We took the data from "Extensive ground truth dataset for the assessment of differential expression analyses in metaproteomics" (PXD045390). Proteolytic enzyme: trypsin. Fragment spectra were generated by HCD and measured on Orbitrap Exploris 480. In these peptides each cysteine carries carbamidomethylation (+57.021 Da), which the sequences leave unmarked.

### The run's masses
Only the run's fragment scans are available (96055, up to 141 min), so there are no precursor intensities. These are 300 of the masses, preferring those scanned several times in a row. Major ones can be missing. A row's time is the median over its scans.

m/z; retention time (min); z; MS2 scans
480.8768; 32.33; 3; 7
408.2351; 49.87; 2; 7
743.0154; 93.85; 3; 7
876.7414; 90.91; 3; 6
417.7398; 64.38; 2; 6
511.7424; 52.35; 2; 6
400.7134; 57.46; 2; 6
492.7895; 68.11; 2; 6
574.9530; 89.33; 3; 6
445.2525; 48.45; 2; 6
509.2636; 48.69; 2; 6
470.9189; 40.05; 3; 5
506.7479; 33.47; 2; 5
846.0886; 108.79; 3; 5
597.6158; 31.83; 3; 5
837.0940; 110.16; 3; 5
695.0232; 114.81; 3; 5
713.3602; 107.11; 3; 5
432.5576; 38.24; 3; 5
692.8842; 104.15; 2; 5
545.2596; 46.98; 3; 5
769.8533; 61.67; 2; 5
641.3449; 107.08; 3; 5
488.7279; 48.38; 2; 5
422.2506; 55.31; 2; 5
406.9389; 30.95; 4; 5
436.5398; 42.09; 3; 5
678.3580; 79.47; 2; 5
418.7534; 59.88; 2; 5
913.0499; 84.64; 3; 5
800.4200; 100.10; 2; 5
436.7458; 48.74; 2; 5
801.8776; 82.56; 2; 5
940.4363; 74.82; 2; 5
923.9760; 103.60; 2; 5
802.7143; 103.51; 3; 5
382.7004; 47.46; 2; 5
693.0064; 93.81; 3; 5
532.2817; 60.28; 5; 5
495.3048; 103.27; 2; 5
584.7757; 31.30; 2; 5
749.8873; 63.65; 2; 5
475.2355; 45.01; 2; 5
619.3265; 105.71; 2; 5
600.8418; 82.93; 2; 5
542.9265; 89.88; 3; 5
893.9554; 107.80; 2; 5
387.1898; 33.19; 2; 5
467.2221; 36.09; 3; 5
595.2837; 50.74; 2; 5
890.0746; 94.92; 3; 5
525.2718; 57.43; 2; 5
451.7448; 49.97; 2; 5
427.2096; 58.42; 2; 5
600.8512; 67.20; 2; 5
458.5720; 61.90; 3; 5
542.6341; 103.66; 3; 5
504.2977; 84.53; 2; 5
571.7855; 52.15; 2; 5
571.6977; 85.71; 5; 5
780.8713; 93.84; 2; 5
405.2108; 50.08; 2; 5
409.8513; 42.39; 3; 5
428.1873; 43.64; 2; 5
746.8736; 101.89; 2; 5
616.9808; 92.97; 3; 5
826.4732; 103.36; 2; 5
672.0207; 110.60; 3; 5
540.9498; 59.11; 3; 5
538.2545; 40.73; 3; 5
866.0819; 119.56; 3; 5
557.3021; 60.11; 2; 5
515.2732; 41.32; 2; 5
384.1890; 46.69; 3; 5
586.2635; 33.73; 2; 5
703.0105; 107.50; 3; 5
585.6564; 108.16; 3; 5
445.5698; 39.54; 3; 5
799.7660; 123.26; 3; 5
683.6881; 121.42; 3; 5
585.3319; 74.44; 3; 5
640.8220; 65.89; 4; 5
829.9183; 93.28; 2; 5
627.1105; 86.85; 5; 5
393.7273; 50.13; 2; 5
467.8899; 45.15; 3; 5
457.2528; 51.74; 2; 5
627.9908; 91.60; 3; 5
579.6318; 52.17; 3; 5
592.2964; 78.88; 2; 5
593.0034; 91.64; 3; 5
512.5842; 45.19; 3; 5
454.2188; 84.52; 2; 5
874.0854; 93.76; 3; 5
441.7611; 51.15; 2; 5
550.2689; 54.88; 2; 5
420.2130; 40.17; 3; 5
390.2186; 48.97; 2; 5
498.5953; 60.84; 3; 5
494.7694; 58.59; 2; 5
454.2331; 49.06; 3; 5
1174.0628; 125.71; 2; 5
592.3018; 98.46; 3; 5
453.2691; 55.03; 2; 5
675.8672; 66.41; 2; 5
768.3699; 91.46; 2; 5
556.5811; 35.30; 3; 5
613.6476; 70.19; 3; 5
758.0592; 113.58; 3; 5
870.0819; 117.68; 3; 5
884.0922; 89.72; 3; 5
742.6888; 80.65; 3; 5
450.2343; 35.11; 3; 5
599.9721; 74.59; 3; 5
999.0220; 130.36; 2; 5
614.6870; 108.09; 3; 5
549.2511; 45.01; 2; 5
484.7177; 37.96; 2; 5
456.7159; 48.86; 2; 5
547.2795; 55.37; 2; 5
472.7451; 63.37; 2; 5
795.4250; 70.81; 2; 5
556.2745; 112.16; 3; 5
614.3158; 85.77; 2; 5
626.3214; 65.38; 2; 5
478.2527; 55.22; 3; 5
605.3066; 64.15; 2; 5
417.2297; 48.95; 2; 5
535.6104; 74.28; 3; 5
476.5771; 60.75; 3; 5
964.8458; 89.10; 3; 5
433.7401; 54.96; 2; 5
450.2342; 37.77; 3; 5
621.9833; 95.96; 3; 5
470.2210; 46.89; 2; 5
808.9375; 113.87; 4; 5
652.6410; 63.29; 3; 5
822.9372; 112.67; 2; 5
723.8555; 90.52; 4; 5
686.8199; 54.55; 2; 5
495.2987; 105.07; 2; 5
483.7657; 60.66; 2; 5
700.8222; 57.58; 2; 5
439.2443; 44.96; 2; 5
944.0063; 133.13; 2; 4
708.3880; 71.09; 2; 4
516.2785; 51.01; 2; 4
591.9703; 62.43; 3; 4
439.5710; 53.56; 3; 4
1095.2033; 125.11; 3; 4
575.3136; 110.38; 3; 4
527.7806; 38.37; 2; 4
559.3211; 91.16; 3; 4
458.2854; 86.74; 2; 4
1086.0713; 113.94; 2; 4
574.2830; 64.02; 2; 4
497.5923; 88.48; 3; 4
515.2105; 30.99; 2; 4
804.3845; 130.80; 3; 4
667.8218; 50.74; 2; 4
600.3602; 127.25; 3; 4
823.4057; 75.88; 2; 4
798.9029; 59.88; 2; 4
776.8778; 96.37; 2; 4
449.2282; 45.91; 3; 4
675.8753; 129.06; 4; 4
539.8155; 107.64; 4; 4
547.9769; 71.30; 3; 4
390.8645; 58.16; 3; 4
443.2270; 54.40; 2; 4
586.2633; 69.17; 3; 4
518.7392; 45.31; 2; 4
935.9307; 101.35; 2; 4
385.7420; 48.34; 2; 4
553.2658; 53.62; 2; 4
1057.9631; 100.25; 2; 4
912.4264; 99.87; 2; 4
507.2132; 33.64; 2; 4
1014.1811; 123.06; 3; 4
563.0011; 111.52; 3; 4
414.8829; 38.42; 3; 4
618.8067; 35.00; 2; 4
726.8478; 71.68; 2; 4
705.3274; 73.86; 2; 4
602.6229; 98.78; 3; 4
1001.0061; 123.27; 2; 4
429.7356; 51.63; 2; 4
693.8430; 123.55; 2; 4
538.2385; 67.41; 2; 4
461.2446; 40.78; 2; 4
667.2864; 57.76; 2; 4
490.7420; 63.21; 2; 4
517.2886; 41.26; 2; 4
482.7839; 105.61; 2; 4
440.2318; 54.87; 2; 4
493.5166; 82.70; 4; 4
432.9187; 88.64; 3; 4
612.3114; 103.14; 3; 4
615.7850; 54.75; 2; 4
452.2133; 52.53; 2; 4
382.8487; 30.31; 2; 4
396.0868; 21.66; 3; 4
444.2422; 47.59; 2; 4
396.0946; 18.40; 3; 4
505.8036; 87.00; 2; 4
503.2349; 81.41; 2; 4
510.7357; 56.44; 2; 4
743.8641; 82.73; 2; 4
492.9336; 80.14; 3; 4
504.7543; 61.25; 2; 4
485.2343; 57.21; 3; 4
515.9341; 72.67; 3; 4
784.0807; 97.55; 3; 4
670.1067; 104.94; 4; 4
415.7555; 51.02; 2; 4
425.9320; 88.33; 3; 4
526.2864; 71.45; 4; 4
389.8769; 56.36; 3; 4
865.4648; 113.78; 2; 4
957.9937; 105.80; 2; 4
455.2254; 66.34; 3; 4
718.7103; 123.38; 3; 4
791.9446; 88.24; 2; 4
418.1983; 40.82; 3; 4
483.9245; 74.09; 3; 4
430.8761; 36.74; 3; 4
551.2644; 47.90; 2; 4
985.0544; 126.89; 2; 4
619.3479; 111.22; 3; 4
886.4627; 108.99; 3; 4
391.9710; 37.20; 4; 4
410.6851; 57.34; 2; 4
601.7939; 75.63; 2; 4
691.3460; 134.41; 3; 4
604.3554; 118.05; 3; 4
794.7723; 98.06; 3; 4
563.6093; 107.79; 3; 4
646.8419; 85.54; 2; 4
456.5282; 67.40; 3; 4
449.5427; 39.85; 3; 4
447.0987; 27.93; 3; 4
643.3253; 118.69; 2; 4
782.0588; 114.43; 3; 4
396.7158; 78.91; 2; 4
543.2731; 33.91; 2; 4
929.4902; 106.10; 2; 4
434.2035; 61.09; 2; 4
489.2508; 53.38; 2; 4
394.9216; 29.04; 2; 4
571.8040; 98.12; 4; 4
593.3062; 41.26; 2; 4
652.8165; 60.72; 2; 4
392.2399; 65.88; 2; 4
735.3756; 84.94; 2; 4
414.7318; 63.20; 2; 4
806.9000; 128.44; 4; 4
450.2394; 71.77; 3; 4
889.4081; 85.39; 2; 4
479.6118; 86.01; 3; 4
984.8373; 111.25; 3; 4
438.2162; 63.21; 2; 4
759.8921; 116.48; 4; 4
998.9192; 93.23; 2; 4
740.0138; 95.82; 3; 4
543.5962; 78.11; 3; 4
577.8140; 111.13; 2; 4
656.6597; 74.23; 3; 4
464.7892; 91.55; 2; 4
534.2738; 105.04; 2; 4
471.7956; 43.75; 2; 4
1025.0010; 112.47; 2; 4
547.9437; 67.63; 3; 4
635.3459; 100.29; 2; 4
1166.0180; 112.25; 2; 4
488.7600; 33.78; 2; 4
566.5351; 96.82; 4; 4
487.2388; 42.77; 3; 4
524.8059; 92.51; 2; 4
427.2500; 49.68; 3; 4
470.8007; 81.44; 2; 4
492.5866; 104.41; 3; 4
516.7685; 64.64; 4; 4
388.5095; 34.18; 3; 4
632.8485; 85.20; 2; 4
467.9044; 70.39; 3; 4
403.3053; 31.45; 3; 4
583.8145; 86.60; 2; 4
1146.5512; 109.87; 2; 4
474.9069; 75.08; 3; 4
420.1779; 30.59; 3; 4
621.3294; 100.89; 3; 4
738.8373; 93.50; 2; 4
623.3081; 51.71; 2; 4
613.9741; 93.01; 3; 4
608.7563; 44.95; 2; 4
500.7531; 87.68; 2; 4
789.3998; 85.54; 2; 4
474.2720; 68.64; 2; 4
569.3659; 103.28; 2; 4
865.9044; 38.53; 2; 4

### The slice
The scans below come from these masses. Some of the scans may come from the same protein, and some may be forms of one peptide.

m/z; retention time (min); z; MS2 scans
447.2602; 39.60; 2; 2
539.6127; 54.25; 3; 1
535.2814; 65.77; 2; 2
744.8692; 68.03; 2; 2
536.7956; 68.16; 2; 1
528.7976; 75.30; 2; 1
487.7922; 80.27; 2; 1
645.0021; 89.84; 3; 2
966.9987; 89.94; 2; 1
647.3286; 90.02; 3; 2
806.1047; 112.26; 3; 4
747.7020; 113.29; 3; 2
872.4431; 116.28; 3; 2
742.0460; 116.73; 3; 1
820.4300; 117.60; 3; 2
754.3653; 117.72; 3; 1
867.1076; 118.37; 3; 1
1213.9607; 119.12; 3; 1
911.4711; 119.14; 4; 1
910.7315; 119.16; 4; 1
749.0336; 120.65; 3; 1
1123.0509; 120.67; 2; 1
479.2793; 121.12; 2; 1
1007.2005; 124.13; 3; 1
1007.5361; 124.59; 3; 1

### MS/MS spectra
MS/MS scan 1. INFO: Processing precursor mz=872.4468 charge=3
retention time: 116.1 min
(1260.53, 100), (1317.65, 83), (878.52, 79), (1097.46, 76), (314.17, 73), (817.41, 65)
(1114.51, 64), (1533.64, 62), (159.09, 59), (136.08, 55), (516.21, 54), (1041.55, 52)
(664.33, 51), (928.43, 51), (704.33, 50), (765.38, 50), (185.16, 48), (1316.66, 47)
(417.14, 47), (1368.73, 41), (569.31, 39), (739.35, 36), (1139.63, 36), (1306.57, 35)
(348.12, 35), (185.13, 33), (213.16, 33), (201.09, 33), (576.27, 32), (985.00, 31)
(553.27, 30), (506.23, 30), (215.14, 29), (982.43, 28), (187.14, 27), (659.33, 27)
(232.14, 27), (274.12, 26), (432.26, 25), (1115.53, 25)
Match: AEM(ox)SVISGDDLLTQNFPLVHTVGR (confidence 90%)
From: Peptidase (RL0222, Q1MMU1, Rhizobium johnstonii)
Peak assignments: 232.14 = y2; 432.26 = y4; 569.31 = y5; 878.52 = y8; 1139.63 = y10; 1368.73 = y12; 985.00 = y18++; 1041.55 = y19++; 201.09 = b2; 348.12 = b3; 417.14 = b4-H2O; 516.21 = b5-H2O
Further peaks fit a co-eluting peptide: VLSWYDNEWGFSSR (2+, m/z 873.40): 213.16 = b2; 553.27 = y5; 739.35 = y6; 982.43 = y8; 1097.46 = y9; 1260.53 = y10; 1533.64 = y12

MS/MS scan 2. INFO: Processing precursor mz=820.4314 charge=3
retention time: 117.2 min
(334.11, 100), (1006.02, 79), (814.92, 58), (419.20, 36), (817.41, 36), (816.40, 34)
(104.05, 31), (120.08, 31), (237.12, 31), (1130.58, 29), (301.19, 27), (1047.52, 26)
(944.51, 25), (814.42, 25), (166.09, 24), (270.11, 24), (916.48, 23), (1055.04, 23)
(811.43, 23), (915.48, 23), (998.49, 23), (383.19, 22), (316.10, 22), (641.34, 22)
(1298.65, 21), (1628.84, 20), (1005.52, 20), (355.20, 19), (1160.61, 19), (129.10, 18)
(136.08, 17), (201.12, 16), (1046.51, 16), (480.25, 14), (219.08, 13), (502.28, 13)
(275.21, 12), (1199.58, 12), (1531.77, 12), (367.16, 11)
Match: unknown

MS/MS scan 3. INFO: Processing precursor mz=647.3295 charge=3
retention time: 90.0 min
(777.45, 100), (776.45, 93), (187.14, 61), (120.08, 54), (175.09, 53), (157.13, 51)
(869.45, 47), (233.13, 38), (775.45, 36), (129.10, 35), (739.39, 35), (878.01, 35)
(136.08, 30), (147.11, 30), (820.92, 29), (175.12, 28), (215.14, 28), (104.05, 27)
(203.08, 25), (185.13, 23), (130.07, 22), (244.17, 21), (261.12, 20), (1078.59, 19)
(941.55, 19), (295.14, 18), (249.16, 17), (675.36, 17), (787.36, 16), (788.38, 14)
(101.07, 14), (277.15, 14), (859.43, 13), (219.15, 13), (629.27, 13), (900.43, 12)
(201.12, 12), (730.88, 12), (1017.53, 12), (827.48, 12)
Match: MAPYQFIERPTPFNTK (confidence 90%)
From: Peptidase (RL0222, Q1MMU1, Rhizobium johnstonii)
Peak assignments: 147.11 = y1; 675.36 = y11++; 739.39 = y12++; 820.92 = y13++; 869.45 = y14++; 203.08 = b2; 129.10 = y1-H2O; 730.88 = y12-NH3++; 175.09 = a2; 101.07 = Q immonium; 104.05 = M immonium; 120.08 = F immonium; 136.08 = Y immonium

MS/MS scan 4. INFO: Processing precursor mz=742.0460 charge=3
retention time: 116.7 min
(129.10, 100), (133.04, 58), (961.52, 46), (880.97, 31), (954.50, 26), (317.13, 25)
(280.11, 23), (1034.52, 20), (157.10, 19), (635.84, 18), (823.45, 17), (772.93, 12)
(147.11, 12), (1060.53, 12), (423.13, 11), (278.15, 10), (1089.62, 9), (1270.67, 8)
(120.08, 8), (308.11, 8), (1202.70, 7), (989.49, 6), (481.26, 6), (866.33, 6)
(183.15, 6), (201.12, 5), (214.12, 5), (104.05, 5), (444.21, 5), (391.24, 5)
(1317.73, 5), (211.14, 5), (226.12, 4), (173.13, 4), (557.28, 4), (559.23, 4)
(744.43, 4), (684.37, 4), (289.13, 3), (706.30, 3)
Match: GVCFDTGGLDIKPAASMLLMK (confidence 99%)
From: Peptidase (RL0222, Q1MMU1, Rhizobium johnstonii)
Peak assignments: 147.11 = y1; 278.15 = y2; 391.24 = y3; 961.52 = y9; 481.26 = y9++; 1089.62 = y10; 1202.70 = y11; 1317.73 = y12; 772.93 = y15++; 823.45 = y16++; 880.97 = y17++; 954.50 = y18++; 1034.52 = y19++; 157.10 = b2; 317.13 = b3; 129.10 = a2; 289.13 = a3; 280.11 = internal CF-CO; 308.11 = internal CF; 423.13 = internal CFD; 104.05 = M immonium; 120.08 = F immonium; 133.04 = C(cam) immonium

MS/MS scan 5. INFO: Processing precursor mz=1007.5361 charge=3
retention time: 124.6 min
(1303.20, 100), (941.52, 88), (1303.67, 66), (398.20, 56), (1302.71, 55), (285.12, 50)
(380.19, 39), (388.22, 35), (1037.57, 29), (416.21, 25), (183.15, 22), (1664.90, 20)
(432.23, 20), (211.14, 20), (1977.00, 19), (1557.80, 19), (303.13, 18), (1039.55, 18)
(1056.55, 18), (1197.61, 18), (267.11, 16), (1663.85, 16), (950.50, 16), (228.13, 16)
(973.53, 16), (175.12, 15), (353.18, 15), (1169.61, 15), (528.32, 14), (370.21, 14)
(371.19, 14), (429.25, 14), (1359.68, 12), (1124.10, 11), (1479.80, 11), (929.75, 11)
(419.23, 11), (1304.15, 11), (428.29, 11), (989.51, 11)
Match: GGSTLPIFAVTPAHIETGTIDPIALDWAR at M+1 (confidence 90%)
From: Peptidase (RL0222, Q1MMU1, Rhizobium johnstonii)
Peak assignments: 175.12 = y1; 432.23 = y3; 941.52 = y8; 1056.55 = y9; 1169.61 = y10; 1557.80 = y14; 1124.10 = y21++; 1197.61 = y22++; 1302.71 = y24++; 303.13 = b4; 416.21 = b5; 285.12 = b4-H2O; 398.20 = b5-H2O; 973.53 = b20-H2O++; 388.22 = a5; 183.15 = internal LP-CO; 211.14 = internal LP; 380.19 = internal HIE; 419.23 = internal FAVT; 429.25 = internal PIFA; 528.32 = internal PIFAV

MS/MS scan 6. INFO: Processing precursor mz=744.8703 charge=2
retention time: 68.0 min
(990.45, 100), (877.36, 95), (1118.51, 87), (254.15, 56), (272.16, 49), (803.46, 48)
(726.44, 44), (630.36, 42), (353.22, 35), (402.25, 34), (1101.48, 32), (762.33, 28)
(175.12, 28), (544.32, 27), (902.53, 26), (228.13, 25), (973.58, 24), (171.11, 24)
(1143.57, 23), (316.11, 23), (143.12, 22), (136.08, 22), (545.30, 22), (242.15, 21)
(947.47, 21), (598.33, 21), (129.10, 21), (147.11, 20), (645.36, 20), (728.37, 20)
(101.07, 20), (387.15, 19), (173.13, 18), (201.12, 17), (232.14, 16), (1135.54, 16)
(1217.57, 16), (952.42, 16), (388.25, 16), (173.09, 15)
Match: GLTVQIDNTDAEGR (confidence 99%)
From: Peptidase (RL0222, Q1MMU1, Rhizobium johnstonii)
Peak assignments: 175.12 = y1; 232.14 = y2; 762.33 = y7; 877.36 = y8; 990.45 = y9; 1118.51 = y10; 1217.57 = y11; 171.11 = b2; 272.16 = b3; 1101.48 = y10-NH3; 254.15 = b3-H2O; 353.22 = b4-H2O; 143.12 = a2; 173.13 = internal TV-CO; 201.12 = internal TV; 228.13 = internal VQ; 242.15 = internal QI; 316.11 = internal DAE; 101.07 = Q immonium

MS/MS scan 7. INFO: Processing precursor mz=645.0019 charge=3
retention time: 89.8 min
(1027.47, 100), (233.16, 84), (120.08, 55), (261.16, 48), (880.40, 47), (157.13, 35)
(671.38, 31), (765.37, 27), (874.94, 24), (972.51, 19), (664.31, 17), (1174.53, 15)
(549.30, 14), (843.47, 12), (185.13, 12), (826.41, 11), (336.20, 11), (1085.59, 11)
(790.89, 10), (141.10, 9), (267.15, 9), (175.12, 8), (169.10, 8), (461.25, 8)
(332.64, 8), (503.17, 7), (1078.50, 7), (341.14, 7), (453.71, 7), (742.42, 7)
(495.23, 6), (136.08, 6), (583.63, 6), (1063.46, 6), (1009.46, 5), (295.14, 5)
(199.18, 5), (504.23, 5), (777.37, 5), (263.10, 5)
Match: ALPAGDWHIETAPLTANR (confidence 99%)
From: Peptidase (RL0222, Q1MMU1, Rhizobium johnstonii)
Peak assignments: 175.12 = y1; 461.25 = y4; 671.38 = y6; 336.20 = y6++; 742.42 = y7; 843.47 = y8; 972.51 = y9; 1085.59 = y10; 790.89 = y14++; 826.41 = y15++; 874.94 = y16++; 583.63 = y16+++; 185.13 = b2; 157.13 = a2; 341.14 = internal PAGD
Further peaks fit a co-eluting peptide: IFFDTDSSSIR (2+, m/z 644.31): 261.16 = b2; 549.30 = y5; 765.37 = y7; 880.40 = y8; 1027.47 = y9; 1174.53 = y10

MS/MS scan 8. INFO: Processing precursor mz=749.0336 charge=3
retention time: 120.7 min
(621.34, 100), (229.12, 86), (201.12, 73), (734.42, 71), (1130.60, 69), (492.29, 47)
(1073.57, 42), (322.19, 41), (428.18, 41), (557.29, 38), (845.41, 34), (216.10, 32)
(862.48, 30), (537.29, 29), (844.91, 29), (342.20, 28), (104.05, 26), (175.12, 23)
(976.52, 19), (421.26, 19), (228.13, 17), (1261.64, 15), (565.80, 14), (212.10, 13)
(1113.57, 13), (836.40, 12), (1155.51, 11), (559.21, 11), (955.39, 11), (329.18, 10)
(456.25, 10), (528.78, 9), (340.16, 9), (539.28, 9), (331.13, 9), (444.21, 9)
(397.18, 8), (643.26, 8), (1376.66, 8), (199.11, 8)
Match: DLINTPTNDMGPNQLEAVFR (confidence 99%)
From: Peptidase (RL0222, Q1MMU1, Rhizobium johnstonii)
Peak assignments: 175.12 = y1; 322.19 = y2; 421.26 = y3; 492.29 = y4; 621.34 = y5; 734.42 = y6; 862.48 = y7; 976.52 = y8; 1073.57 = y9; 537.29 = y9++; 1130.60 = y10; 565.80 = y10++; 1261.64 = y11; 1376.66 = y12; 844.91 = y15++; 229.12 = b2; 342.20 = b3; 456.25 = b4; 557.29 = b5; 528.78 = y9-NH3++; 1113.57 = y10-NH3; 836.40 = y15-NH3++; 539.28 = b5-H2O; 1155.51 = b11-NH3; 201.12 = a2; 199.11 = internal TP; 212.10 = internal PN; 216.10 = internal NT; 228.13 = internal IN; 329.18 = internal INT; 331.13 = internal TND; 340.16 = internal PNQ; 397.18 = internal GPNQ; 428.18 = internal PTND; 104.05 = M immonium; 845.41 = y15++ M+1

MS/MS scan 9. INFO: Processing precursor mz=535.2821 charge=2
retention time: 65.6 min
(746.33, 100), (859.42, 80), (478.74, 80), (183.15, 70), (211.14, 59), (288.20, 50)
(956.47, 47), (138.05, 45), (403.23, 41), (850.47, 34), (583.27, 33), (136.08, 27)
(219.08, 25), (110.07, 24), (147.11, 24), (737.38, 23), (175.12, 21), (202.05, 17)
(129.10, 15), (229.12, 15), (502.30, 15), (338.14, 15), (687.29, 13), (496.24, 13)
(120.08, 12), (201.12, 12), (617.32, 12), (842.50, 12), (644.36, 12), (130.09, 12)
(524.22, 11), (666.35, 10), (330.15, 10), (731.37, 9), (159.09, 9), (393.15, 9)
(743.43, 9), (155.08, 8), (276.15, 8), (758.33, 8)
Match: LPLYSGYEK (confidence 99%)
From: Peptidase (RL0222, Q1MMU1, Rhizobium johnstonii)
Peak assignments: 147.11 = y1; 276.15 = y2; 496.24 = y4; 583.27 = y5; 746.33 = y6; 859.42 = y7; 956.47 = y8; 478.74 = y8++; 211.14 = b2; 129.10 = y1-H2O; 130.09 = y1-NH3; 183.15 = a2; 136.08 = Y immonium
Further peaks fit a co-eluting peptide: AEHWYADNDVDLR (3+, m/z 535.24): 175.12 = y1; 288.20 = y2; 338.14 = b3; 403.23 = y3; 502.30 = y4; 617.32 = y5; 687.29 = b5; 731.37 = y6

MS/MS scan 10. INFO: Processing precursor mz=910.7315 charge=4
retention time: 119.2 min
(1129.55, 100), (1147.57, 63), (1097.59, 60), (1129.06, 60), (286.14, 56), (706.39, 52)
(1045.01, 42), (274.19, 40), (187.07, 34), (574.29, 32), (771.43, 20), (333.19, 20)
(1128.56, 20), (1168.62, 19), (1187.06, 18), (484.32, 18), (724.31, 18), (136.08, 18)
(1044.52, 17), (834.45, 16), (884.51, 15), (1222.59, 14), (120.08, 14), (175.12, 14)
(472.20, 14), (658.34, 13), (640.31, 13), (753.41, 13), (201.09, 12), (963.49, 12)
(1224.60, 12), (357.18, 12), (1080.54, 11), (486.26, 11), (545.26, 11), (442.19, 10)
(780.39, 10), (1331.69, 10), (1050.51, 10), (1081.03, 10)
Match: AESGSLLLIPTAEGHLGGALYGLGTNPSEQPYITGR (confidence 90%)
From: Peptidase (RL0222, Q1MMU1, Rhizobium johnstonii)
Peak assignments: 175.12 = y1; 333.19 = y3; 706.39 = y6; 834.45 = y7; 963.49 = y8; 1050.51 = y9; 1147.57 = y10; 574.29 = y10++; 201.09 = b2; 545.26 = b6; 658.34 = b7; 771.43 = b8; 884.51 = b9; 753.41 = b8-H2O; 442.19 = internal PSEQ; 136.08 = Y immonium
Further peaks fit a co-eluting peptide: GEVADPAPTMGDWTNHLSTLFPDVR (3+, m/z 909.43): 187.07 = b2; 274.19 = y2; 286.14 = b3; 357.18 = b4; 472.20 = b5; 486.26 = y4

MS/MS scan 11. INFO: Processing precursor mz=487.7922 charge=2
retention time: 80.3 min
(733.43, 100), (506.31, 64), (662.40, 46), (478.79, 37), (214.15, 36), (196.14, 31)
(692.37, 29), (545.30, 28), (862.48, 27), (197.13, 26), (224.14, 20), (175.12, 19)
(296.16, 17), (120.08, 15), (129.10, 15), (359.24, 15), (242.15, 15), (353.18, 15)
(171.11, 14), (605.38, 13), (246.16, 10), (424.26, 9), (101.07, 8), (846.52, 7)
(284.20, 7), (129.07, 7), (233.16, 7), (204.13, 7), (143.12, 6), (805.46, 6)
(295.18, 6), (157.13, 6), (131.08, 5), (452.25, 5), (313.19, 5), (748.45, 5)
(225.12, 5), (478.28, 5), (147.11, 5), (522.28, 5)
Match: QLAGVFLAR (confidence 99%)
From: Peptidase (RL0222, Q1MMU1, Rhizobium johnstonii)
Peak assignments: 175.12 = y1; 246.16 = y2; 359.24 = y3; 506.31 = y4; 605.38 = y5; 662.40 = y6; 733.43 = y7; 846.52 = y8; 242.15 = b2; 313.19 = b3; 224.14 = b2-H2O; 225.12 = b2-NH3; 295.18 = b3-H2O; 296.16 = b3-NH3; 353.18 = b4-NH3; 452.25 = b5-NH3; 101.07 = a1; 214.15 = a2; 478.79 = parent-H2O++; 129.07 = internal AG; 120.08 = F immonium

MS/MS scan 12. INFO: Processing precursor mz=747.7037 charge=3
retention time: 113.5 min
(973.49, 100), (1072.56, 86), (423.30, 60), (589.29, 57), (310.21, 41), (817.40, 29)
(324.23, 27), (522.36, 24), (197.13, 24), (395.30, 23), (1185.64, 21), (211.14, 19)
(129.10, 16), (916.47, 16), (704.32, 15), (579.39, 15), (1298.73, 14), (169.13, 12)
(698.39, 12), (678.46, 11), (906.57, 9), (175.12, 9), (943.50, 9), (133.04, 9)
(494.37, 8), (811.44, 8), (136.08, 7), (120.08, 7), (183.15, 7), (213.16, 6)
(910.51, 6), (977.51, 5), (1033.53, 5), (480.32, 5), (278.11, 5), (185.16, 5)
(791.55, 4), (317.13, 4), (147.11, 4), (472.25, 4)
Match: GVCFDTGGLDIKPAASM(ox)LLMK at M+1 (confidence 25%) or GVCFDTGGLDIKPAASMLLM(ox)K at M+1 (confidence 20%)
Same sequence; the site is what is uncertain.
From: Peptidase (RL0222, Q1MMU1, Rhizobium johnstonii), if the peptide is right
Peak assignments, taking the likeliest candidate: 147.11 = y1; 977.51 = y9; 317.13 = b3; 1033.53 = y19-H2O++; 129.10 = a2; 120.08 = F immonium; 133.04 = C(cam) immonium

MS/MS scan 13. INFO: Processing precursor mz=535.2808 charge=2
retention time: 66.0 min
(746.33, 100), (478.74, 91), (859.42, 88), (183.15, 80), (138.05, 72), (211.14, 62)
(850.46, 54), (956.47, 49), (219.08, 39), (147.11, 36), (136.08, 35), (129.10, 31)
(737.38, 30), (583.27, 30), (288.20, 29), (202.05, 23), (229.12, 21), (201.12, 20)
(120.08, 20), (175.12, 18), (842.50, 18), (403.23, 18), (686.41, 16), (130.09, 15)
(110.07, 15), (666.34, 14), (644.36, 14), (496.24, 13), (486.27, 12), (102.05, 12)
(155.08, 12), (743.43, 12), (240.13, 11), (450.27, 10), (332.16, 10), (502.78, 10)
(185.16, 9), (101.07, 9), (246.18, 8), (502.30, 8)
Same precursor as scan 9 and at about the same time. Recurring here: that scan's b2, y1, y4, y5, y6, y7, y8 and y8++.
Match: LPLYSGYEK (confidence 99%)
From: Peptidase (RL0222, Q1MMU1, Rhizobium johnstonii)
Peak assignments: 147.11 = y1; 496.24 = y4; 583.27 = y5; 746.33 = y6; 859.42 = y7; 956.47 = y8; 478.74 = y8++; 211.14 = b2; 129.10 = y1-H2O; 130.09 = y1-NH3; 183.15 = a2; 102.05 = E immonium; 136.08 = Y immonium
Further peaks fit a co-eluting peptide: AM(ox)LATDGFVK (2+, m/z 534.77): 219.08 = b2; 246.18 = y2; 332.16 = b3; 450.27 = y4; 666.34 = y6; 737.38 = y7; 850.46 = y8

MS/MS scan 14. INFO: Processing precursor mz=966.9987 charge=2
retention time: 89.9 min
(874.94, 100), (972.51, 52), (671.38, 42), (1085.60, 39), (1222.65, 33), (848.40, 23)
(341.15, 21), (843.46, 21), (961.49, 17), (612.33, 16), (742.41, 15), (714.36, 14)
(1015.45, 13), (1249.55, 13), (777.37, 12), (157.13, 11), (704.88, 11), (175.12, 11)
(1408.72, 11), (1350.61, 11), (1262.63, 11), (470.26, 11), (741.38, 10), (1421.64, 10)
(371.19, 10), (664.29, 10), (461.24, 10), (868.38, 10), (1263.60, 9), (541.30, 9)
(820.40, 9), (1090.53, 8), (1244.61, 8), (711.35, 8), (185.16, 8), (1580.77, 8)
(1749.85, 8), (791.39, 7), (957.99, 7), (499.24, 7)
The same neutral mass as scan 7, at another charge and at about the same time. Recurring here: scan 7's y1, y4, y6, y7, y8, y9, y10 and y16++.
Match: ALPAGDWHIETAPLTANR (confidence 99%)
From: Peptidase (RL0222, Q1MMU1, Rhizobium johnstonii)
Peak assignments: 175.12 = y1; 461.24 = y4; 671.38 = y6; 742.41 = y7; 843.46 = y8; 972.51 = y9; 1085.60 = y10; 1222.65 = y11; 1408.72 = y12; 704.88 = y12++; 1580.77 = y14; 874.94 = y16++; 711.35 = b7; 848.40 = b8; 961.49 = b9; 1090.53 = b10; 1262.63 = b12; 1244.61 = b12-H2O; 157.13 = a2; 957.99 = parent-H2O++; 341.15 = internal PAGD; 664.29 = internal PAGDWH

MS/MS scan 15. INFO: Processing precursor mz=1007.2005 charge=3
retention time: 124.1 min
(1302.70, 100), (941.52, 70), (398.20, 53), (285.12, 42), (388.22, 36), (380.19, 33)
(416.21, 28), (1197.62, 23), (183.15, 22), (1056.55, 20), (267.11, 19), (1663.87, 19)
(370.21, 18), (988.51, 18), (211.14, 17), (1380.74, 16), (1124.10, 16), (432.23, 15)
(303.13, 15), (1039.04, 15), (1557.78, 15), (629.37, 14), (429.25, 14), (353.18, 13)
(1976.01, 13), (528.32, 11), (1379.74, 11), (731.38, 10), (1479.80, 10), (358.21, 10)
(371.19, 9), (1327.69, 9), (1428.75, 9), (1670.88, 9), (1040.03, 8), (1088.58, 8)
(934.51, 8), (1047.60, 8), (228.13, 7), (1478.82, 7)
Match: GGSTLPIFAVTPAHIETGTIDPIALDWAR (confidence 99%)
From: Peptidase (RL0222, Q1MMU1, Rhizobium johnstonii)
Peak assignments: 432.23 = y3; 731.38 = y6; 941.52 = y8; 1056.55 = y9; 1327.69 = y12; 1428.75 = y13; 1557.78 = y14; 1670.88 = y15; 1976.01 = y18; 988.51 = y18++; 1039.04 = y19++; 1124.10 = y21++; 1197.62 = y22++; 1302.70 = y24++; 303.13 = b4; 416.21 = b5; 1040.03 = b21++; 1088.58 = b22++; 285.12 = b4-H2O; 398.20 = b5-H2O; 388.22 = a5; 183.15 = internal LP-CO; 211.14 = internal LP; 358.21 = internal PIF; 380.19 = internal HIE; 429.25 = internal PIFA; 528.32 = internal PIFAV; 629.37 = internal PIFAVT

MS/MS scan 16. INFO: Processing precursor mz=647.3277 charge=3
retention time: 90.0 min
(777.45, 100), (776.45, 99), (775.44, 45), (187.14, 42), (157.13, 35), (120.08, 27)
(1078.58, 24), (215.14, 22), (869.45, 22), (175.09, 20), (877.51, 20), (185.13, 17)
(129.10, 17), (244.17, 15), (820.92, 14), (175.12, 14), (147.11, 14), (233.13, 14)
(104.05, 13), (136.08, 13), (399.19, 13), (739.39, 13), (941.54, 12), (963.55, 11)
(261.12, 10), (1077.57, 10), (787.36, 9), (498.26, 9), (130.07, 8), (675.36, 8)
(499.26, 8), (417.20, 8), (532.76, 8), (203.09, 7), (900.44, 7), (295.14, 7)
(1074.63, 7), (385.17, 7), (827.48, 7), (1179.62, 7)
Same precursor as scan 3 and at about the same time. The peaks in common include that scan's b2, y1, y11++, y12++, y13++ and y14++.
Match: MAPYQFIERPTPFNTK (confidence 90%)
From: Peptidase (RL0222, Q1MMU1, Rhizobium johnstonii)
Peak assignments: 147.11 = y1; 675.36 = y11++; 739.39 = y12++; 820.92 = y13++; 869.45 = y14++; 203.09 = b2; 129.10 = y1-H2O; 175.09 = a2; 104.05 = M immonium; 120.08 = F immonium; 136.08 = Y immonium

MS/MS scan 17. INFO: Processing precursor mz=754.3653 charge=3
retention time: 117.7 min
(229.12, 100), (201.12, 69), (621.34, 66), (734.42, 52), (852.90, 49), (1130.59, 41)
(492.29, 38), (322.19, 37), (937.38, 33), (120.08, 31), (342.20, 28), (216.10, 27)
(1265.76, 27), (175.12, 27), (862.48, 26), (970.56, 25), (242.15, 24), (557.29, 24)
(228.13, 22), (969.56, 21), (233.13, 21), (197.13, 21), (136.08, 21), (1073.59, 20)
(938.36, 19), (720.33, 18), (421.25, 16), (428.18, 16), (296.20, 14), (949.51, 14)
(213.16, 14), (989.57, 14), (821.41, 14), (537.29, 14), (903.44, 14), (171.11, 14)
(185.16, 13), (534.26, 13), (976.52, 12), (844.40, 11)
Against scan 8, the neutral mass is about 16.00 Da heavier. Recurring here: scan 8's y3, y4, y5, y6, y7, y8, y9++ and y10. Shifted by that mass, divided by the ion's charge: scan 8's y15++ to 852.90.
Match: DLINTPTNDM(ox)GPNQLEAVFR (confidence 99%)
From: Peptidase (RL0222, Q1MMU1, Rhizobium johnstonii)
Peak assignments: 175.12 = y1; 322.19 = y2; 421.25 = y3; 492.29 = y4; 621.34 = y5; 734.42 = y6; 862.48 = y7; 976.52 = y8; 537.29 = y9++; 1130.59 = y10; 852.90 = y15++; 229.12 = b2; 342.20 = b3; 557.29 = b5; 844.40 = y15-NH3++; 201.12 = a2; 171.11 = internal AV; 216.10 = internal NT; 228.13 = internal IN; 242.15 = internal QL; 428.18 = internal PTND; 120.08 = F immonium

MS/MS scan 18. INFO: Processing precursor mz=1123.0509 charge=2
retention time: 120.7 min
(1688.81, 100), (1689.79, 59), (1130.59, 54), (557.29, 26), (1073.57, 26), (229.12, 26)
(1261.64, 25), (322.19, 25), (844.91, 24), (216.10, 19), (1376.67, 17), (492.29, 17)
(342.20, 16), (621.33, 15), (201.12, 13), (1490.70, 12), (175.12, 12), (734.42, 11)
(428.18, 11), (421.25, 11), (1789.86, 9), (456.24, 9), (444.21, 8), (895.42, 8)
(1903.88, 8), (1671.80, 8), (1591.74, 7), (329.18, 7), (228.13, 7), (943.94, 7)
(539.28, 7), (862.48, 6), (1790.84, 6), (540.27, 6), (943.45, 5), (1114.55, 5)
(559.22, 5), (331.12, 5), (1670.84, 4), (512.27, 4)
The same neutral mass as scan 8, in a different charge state and at about the same time. Shared peaks include scan 8's y5, y6, y7, y9, y10, y11, y12 and y15++.
Match: DLINTPTNDMGPNQLEAVFR (confidence 99%)
From: Peptidase (RL0222, Q1MMU1, Rhizobium johnstonii)
Peak assignments: 175.12 = y1; 322.19 = y2; 421.25 = y3; 492.29 = y4; 621.33 = y5; 734.42 = y6; 862.48 = y7; 1073.57 = y9; 1130.59 = y10; 1261.64 = y11; 1376.67 = y12; 1490.70 = y13; 1591.74 = y14; 1688.81 = y15; 844.91 = y15++; 1789.86 = y16; 895.42 = y16++; 1903.88 = y17; 229.12 = b2; 342.20 = b3; 456.24 = b4; 557.29 = b5; 1671.80 = y15-NH3; 943.45 = y17-H2O++; 943.94 = y17-NH3++; 539.28 = b5-H2O; 540.27 = b5-NH3; 201.12 = a2; 1114.55 = parent-NH3++; 216.10 = internal NT; 228.13 = internal IN; 329.18 = internal INT; 331.12 = internal TND; 428.18 = internal PTND; 559.22 = internal PTNDM

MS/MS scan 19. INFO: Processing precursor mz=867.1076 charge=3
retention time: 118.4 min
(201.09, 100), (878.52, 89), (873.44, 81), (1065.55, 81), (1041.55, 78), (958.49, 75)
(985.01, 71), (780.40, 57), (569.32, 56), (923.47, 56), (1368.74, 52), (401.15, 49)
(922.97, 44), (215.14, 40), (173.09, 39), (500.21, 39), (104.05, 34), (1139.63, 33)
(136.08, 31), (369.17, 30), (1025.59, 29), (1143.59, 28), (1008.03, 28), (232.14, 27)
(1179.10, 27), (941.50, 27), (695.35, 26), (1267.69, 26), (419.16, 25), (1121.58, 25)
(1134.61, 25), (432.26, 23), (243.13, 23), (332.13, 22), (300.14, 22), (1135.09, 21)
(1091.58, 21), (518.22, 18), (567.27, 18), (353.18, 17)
Compared with scan 1, the neutral mass is about 16.02 Da lighter. Shared peaks include scan 1's y2, y4, y5, y8, y10, y12, y18++ and y19++.
Match: AEMSVISGDDLLTQNFPLVHTVGR (confidence 99%)
From: Peptidase (RL0222, Q1MMU1, Rhizobium johnstonii)
Peak assignments: 232.14 = y2; 432.26 = y4; 569.32 = y5; 878.52 = y8; 1025.59 = y9; 1139.63 = y10; 1267.69 = y11; 1368.74 = y12; 941.50 = y17++; 985.01 = y18++; 1041.55 = y19++; 1134.61 = y21++; 201.09 = b2; 332.13 = b3; 419.16 = b4; 518.22 = b5; 401.15 = b4-H2O; 500.21 = b5-H2O; 173.09 = a2; 215.14 = internal LT; 104.05 = M immonium

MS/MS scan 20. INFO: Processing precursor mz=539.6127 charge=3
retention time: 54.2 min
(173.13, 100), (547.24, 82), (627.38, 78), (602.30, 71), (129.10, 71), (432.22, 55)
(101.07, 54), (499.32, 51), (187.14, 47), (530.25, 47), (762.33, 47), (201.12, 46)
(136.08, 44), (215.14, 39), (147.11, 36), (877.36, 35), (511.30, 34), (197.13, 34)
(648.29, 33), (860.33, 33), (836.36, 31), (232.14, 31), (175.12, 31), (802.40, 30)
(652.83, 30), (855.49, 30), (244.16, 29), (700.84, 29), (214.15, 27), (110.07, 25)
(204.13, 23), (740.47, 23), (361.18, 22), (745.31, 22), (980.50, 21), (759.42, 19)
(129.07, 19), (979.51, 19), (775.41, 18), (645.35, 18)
Relative to scan 6, this peptide measures about 128.09 Da heavier. Shared peaks include scan 6's y1, y2, y7 and y8.
Match: KGLTVQIDNTDAEGR (confidence 99%)
From: Peptidase (RL0222, Q1MMU1, Rhizobium johnstonii)
Peak assignments: 175.12 = y1; 232.14 = y2; 361.18 = y3; 432.22 = y4; 547.24 = y5; 648.29 = y6; 762.33 = y7; 877.36 = y8; 499.32 = b5; 627.38 = b6; 740.47 = b7; 855.49 = b8; 745.31 = y7-NH3; 860.33 = y8-NH3; 101.07 = Q immonium

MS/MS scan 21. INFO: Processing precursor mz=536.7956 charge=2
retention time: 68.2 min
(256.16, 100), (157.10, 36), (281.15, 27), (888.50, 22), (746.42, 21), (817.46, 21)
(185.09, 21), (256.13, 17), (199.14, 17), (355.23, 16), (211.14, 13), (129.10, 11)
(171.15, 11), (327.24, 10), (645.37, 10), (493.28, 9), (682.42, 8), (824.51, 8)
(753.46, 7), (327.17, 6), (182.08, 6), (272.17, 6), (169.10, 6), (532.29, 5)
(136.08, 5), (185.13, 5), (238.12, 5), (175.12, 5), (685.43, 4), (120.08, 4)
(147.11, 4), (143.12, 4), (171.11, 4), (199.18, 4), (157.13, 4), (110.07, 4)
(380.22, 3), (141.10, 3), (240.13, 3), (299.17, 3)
Match: SPAATLM(ox)IPR (confidence 99%)
From: Peptidase (RL0222, Q1MMU1, Rhizobium johnstonii)
Peak assignments: 175.12 = y1; 272.17 = y2; 532.29 = y4; 645.37 = y5; 746.42 = y6; 817.46 = y7; 888.50 = y8; 493.28 = y9++; 185.09 = b2; 256.13 = b3; 327.17 = b4; 682.42 = y6-CH4SO; 753.46 = y7-CH4SO; 238.12 = b3-H2O; 157.10 = a2; 299.17 = a4; 240.13 = internal PAA

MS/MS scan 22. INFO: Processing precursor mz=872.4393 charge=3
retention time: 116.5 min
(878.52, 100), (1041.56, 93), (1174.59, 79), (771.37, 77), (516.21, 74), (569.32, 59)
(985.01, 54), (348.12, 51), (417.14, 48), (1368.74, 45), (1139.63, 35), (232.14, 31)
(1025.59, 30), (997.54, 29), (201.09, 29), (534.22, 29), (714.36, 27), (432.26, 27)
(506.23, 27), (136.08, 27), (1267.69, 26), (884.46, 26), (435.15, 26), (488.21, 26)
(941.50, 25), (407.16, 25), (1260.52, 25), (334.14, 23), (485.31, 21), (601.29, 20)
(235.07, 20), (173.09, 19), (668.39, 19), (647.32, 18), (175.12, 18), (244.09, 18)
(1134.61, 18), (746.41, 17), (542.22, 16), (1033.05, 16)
Same precursor as scan 1 and at about the same time. Shared peaks include that scan's y2, y4, y5, y8, y10, y12, y18++ and y19++.
Match: AEM(ox)SVISGDDLLTQNFPLVHTVGR (confidence 99%)
From: Peptidase (RL0222, Q1MMU1, Rhizobium johnstonii)
Peak assignments: 175.12 = y1; 232.14 = y2; 432.26 = y4; 569.32 = y5; 668.39 = y6; 878.52 = y8; 1025.59 = y9; 1139.63 = y10; 1267.69 = y11; 1368.74 = y12; 941.50 = y17++; 985.01 = y18++; 1041.56 = y19++; 1134.61 = y21++; 201.09 = b2; 348.12 = b3; 435.15 = b4; 534.22 = b5; 417.14 = b4-H2O; 516.21 = b5-H2O; 173.09 = a2; 506.23 = a5; 235.07 = internal M(ox)S; 334.14 = internal M(ox)SV
Further peaks fit a co-eluting peptide: ALYADLVLIGPQAAGDR (2+, m/z 871.98): 714.36 = y7; 771.37 = y8; 884.46 = y9; 997.54 = y10

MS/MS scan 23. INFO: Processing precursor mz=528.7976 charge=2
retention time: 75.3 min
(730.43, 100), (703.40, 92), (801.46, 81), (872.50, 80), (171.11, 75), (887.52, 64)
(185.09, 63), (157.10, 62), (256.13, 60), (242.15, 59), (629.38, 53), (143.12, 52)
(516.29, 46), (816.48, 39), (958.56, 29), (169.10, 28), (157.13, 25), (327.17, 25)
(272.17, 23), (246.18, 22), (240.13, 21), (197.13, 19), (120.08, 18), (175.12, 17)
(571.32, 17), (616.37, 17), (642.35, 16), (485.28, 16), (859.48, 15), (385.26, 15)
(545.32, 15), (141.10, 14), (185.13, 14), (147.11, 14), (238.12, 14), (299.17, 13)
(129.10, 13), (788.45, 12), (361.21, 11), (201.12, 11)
Compared with scan 21, this peptide measures about 16.00 Da lighter. Shared peaks include that scan's b2, b3, b4, y1 and y2. Shifted by that mass: that scan's y4 to 516.29, y5 to 629.38, y6 to 730.43, y7 to 801.46, y8 to 872.50.
Match: SPAATLMIPR (confidence 99%)
From: Peptidase (RL0222, Q1MMU1, Rhizobium johnstonii)
Peak assignments: 175.12 = y1; 272.17 = y2; 385.26 = y3; 516.29 = y4; 629.38 = y5; 730.43 = y6; 801.46 = y7; 872.50 = y8; 485.28 = y9++; 185.09 = b2; 256.13 = b3; 327.17 = b4; 238.12 = b3-H2O; 157.10 = a2; 299.17 = a4; 141.10 = internal PA-CO; 169.10 = internal PA; 240.13 = internal PAA
Further peaks fit a co-eluting peptide: VAALSAAIDVK (2+, m/z 529.32): 147.11 = y1; 171.11 = b2; 242.15 = b3; 246.18 = y2; 361.21 = y3; 616.37 = y6; 703.40 = y7; 816.48 = y8; 887.52 = y9; 958.56 = y10

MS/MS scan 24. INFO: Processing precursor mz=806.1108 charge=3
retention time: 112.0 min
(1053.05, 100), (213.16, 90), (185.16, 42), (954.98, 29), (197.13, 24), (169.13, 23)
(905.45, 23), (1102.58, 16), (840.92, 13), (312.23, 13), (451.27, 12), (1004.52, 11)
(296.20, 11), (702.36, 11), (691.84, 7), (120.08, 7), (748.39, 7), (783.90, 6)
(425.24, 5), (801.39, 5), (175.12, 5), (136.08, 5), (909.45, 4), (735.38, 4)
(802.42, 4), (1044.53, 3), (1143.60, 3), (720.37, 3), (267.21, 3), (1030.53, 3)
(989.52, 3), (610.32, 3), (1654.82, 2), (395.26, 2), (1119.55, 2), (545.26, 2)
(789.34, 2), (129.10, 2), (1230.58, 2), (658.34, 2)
Match: VIVPVVENAISSNAFRPGDIYR (confidence 90%)
From: Peptidase (RL0222, Q1MMU1, Rhizobium johnstonii)
Peak assignments: 175.12 = y1; 451.27 = y3; 720.37 = y6; 691.84 = y12++; 748.39 = y13++; 783.90 = y14++; 840.92 = y15++; 905.45 = y16++; 954.98 = y17++; 1004.52 = y18++; 1053.05 = y19++; 1102.58 = y20++; 213.16 = b2; 312.23 = b3; 702.36 = y6-H2O; 1044.53 = y19-NH3++; 185.16 = a2; 169.13 = internal VP-CO; 197.13 = internal VP; 296.20 = internal VPV; 395.26 = internal VPVV; 425.24 = internal PVVE; 610.32 = internal PVVENA; 120.08 = F immonium; 136.08 = Y immonium

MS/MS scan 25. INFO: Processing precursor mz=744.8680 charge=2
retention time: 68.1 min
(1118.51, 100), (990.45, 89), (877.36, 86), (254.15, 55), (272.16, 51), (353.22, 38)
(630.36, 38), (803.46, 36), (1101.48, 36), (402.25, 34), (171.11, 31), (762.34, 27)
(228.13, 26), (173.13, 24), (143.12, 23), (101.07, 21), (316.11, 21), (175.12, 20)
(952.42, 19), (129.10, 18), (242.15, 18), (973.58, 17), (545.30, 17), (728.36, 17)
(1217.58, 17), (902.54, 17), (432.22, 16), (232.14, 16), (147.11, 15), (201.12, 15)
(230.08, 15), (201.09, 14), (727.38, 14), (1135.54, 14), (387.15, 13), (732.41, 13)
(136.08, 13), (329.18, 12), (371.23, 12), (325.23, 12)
The same precursor as scan 6 and at about the same time. Recurring here: that scan's b3, y1, y2, y7, y8, y9, y10 and y11.
Match: GLTVQIDNTDAEGR (confidence 99%)
From: Peptidase (RL0222, Q1MMU1, Rhizobium johnstonii)
Peak assignments: 175.12 = y1; 232.14 = y2; 432.22 = y4; 762.34 = y7; 877.36 = y8; 990.45 = y9; 1118.51 = y10; 1217.58 = y11; 171.11 = b2; 272.16 = b3; 371.23 = b4; 1101.48 = y10-NH3; 254.15 = b3-H2O; 353.22 = b4-H2O; 143.12 = a2; 173.13 = internal TV-CO; 201.09 = internal AE; 201.12 = internal TV; 228.13 = internal VQ; 242.15 = internal QI; 316.11 = internal DAE; 329.18 = internal TVQ; 101.07 = Q immonium

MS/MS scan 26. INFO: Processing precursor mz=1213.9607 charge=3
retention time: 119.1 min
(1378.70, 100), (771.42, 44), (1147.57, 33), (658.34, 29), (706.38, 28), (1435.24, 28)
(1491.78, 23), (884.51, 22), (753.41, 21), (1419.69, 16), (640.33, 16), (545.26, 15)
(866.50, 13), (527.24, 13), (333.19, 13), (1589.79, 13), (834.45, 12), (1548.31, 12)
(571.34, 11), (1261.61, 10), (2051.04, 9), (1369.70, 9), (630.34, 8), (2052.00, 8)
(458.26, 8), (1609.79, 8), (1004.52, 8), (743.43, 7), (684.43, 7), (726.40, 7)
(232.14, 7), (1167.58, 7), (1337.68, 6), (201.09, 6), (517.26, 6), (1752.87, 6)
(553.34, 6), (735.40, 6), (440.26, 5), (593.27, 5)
The same neutral mass as scan 10, in a different charge state and at about the same time. Shared peaks include that scan's b6, b7, b8, b9, y3, y6, y7 and y10.
Match: AESGSLLLIPTAEGHLGGALYGLGTNPSEQPYITGR (confidence 90%)
From: Peptidase (RL0222, Q1MMU1, Rhizobium johnstonii)
Peak assignments: 232.14 = y2; 333.19 = y3; 706.38 = y6; 834.45 = y7; 1147.57 = y10; 1261.61 = y11; 1419.69 = y13; 1589.79 = y15; 1752.87 = y16; 1378.70 = y27++; 1435.24 = y28++; 1491.78 = y29++; 1548.31 = y30++; 201.09 = b2; 545.26 = b6; 658.34 = b7; 771.42 = b8; 884.51 = b9; 1369.70 = y27-H2O++; 527.24 = b6-H2O; 640.33 = b7-H2O; 753.41 = b8-H2O; 866.50 = b9-H2O; 517.26 = a6; 630.34 = a7; 743.43 = a8; 593.27 = internal PTAEGH

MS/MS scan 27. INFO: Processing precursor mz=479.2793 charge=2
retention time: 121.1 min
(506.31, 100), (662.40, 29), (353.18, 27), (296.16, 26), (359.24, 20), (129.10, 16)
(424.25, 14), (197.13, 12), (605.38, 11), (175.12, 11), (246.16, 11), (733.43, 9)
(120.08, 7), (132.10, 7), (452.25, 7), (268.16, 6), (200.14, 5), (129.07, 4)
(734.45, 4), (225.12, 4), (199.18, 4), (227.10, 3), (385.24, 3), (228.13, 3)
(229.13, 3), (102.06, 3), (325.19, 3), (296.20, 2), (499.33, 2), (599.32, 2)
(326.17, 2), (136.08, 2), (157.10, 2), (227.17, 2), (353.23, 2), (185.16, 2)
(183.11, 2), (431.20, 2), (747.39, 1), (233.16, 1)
Compared with scan 11, this peptide measures about 17.03 Da lighter. The peaks in common include that scan's y1, y2, y3, y4, y5, y6 and y7. Shifted by that mass: that scan's b2 to 225.12, b3 to 296.16.
Match: (pyro)-QLAGVFLAR (confidence 99%)
From: Peptidase (RL0222, Q1MMU1, Rhizobium johnstonii)
Peak assignments: 175.12 = y1; 246.16 = y2; 359.24 = y3; 506.31 = y4; 605.38 = y5; 662.40 = y6; 733.43 = y7; 225.12 = b2; 296.16 = b3; 353.18 = b4; 452.25 = b5; 599.32 = b6; 229.13 = y2-NH3; 197.13 = a2; 268.16 = a3; 325.19 = a4; 424.25 = a5; 129.07 = internal AG; 129.10 = internal GV-CO; 157.10 = internal GV; 228.13 = internal AGV; 120.08 = F immonium

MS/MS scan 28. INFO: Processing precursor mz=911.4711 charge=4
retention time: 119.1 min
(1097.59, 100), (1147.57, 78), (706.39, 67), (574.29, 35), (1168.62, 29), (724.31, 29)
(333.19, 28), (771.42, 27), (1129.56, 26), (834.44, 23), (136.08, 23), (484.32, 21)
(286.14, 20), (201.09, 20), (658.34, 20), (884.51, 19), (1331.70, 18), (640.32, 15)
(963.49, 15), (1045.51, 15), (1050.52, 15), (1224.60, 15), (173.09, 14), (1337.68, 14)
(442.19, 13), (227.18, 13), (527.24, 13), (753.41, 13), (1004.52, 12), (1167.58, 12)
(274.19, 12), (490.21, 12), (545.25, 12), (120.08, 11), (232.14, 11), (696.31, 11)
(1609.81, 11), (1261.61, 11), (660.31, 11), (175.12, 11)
Match: AESGSLLLIPTAEGHLGGALYGLGTNPSEQPYITGR at M+3 (confidence 85%)
From: Peptidase (RL0222, Q1MMU1, Rhizobium johnstonii)
Peak assignments: 175.12 = y1; 232.14 = y2; 333.19 = y3; 706.39 = y6; 834.44 = y7; 963.49 = y8; 1050.52 = y9; 1147.57 = y10; 574.29 = y10++; 1261.61 = y11; 201.09 = b2; 545.25 = b6; 658.34 = b7; 771.42 = b8; 884.51 = b9; 1129.56 = y10-H2O; 527.24 = b6-H2O; 640.32 = b7-H2O; 753.41 = b8-H2O; 173.09 = a2; 227.18 = internal LL; 442.19 = internal PSEQ; 136.08 = Y immonium

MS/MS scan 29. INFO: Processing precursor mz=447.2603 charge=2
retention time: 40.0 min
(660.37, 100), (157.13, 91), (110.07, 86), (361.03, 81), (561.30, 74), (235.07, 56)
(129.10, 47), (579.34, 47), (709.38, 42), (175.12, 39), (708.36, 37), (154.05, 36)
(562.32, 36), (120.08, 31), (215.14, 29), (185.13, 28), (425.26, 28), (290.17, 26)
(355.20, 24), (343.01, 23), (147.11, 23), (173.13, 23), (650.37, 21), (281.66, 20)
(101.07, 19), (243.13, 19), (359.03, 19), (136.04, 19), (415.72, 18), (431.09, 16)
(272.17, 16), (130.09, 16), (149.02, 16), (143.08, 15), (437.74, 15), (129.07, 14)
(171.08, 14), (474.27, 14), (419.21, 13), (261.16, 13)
Match: ALFHHIR (confidence 95%)
From: Peptidase (RL0222, Q1MMU1, Rhizobium johnstonii)
Peak assignments: 175.12 = y1; 425.26 = y3; 562.32 = y4; 281.66 = y4++; 709.38 = y5; 355.20 = y5++; 185.13 = b2; 157.13 = a2; 110.07 = H immonium; 120.08 = F immonium

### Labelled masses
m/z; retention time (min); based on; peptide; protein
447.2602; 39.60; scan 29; ALFHHIR; Peptidase (Q1MMU1)
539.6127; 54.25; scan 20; KGLTVQIDNTDAEGR; Peptidase (Q1MMU1)
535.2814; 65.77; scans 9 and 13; LPLYSGYEK; Peptidase (Q1MMU1)
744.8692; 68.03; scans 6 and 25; GLTVQIDNTDAEGR; Peptidase (Q1MMU1)
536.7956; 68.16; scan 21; SPAATLM(ox)IPR; Peptidase (Q1MMU1)
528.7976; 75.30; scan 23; SPAATLMIPR; Peptidase (Q1MMU1)
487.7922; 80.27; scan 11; QLAGVFLAR; Peptidase (Q1MMU1)
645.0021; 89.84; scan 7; ALPAGDWHIETAPLTANR; Peptidase (Q1MMU1)
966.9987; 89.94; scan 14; ALPAGDWHIETAPLTANR; Peptidase (Q1MMU1)
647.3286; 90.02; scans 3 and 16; MAPYQFIERPTPFNTK; Peptidase (Q1MMU1)
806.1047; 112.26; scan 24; VIVPVVENAISSNAFRPGDIYR; Peptidase (Q1MMU1)
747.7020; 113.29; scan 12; GVCFDTGGLDIKPAASM(ox)LLMK at M+1 (only a guess); Peptidase (Q1MMU1), if the peptide is right
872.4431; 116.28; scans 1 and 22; AEM(ox)SVISGDDLLTQNFPLVHTVGR; Peptidase (Q1MMU1)
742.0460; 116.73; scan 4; GVCFDTGGLDIKPAASMLLMK; Peptidase (Q1MMU1)
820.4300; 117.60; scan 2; not assigned; -
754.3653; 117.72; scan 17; DLINTPTNDM(ox)GPNQLEAVFR; Peptidase (Q1MMU1)
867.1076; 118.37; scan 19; AEMSVISGDDLLTQNFPLVHTVGR; Peptidase (Q1MMU1)
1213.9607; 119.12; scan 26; AESGSLLLIPTAEGHLGGALYGLGTNPSEQPYITGR; Peptidase (Q1MMU1)
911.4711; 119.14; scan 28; AESGSLLLIPTAEGHLGGALYGLGTNPSEQPYITGR at M+3; Peptidase (Q1MMU1)
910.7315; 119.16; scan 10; AESGSLLLIPTAEGHLGGALYGLGTNPSEQPYITGR; Peptidase (Q1MMU1)
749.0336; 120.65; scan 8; DLINTPTNDMGPNQLEAVFR; Peptidase (Q1MMU1)
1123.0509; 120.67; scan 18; DLINTPTNDMGPNQLEAVFR; Peptidase (Q1MMU1)
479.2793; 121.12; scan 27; (pyro)-QLAGVFLAR; Peptidase (Q1MMU1)
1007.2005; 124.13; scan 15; GGSTLPIFAVTPAHIETGTIDPIALDWAR; Peptidase (Q1MMU1)
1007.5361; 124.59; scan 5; GGSTLPIFAVTPAHIETGTIDPIALDWAR at M+1; Peptidase (Q1MMU1)

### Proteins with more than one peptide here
- Scans 1, 3, 4, 5, 6, 7, 8, 9, 10, 11, 13, 14, 15, 16, 17, 18, 19, 20, 21, 22, 23, 24, 25, 26, 27, 28 and 29: 14 peptides of Peptidase (RL0222, Q1MMU1, Rhizobium johnstonii). These scans cover residues 1-45, 51-86, 90-107, 127-136, 146-174, 182-205, 232-252, 279-300, 303-317, 381-389 and 453-459 of its 463 residues. Scan 12 may belong here too.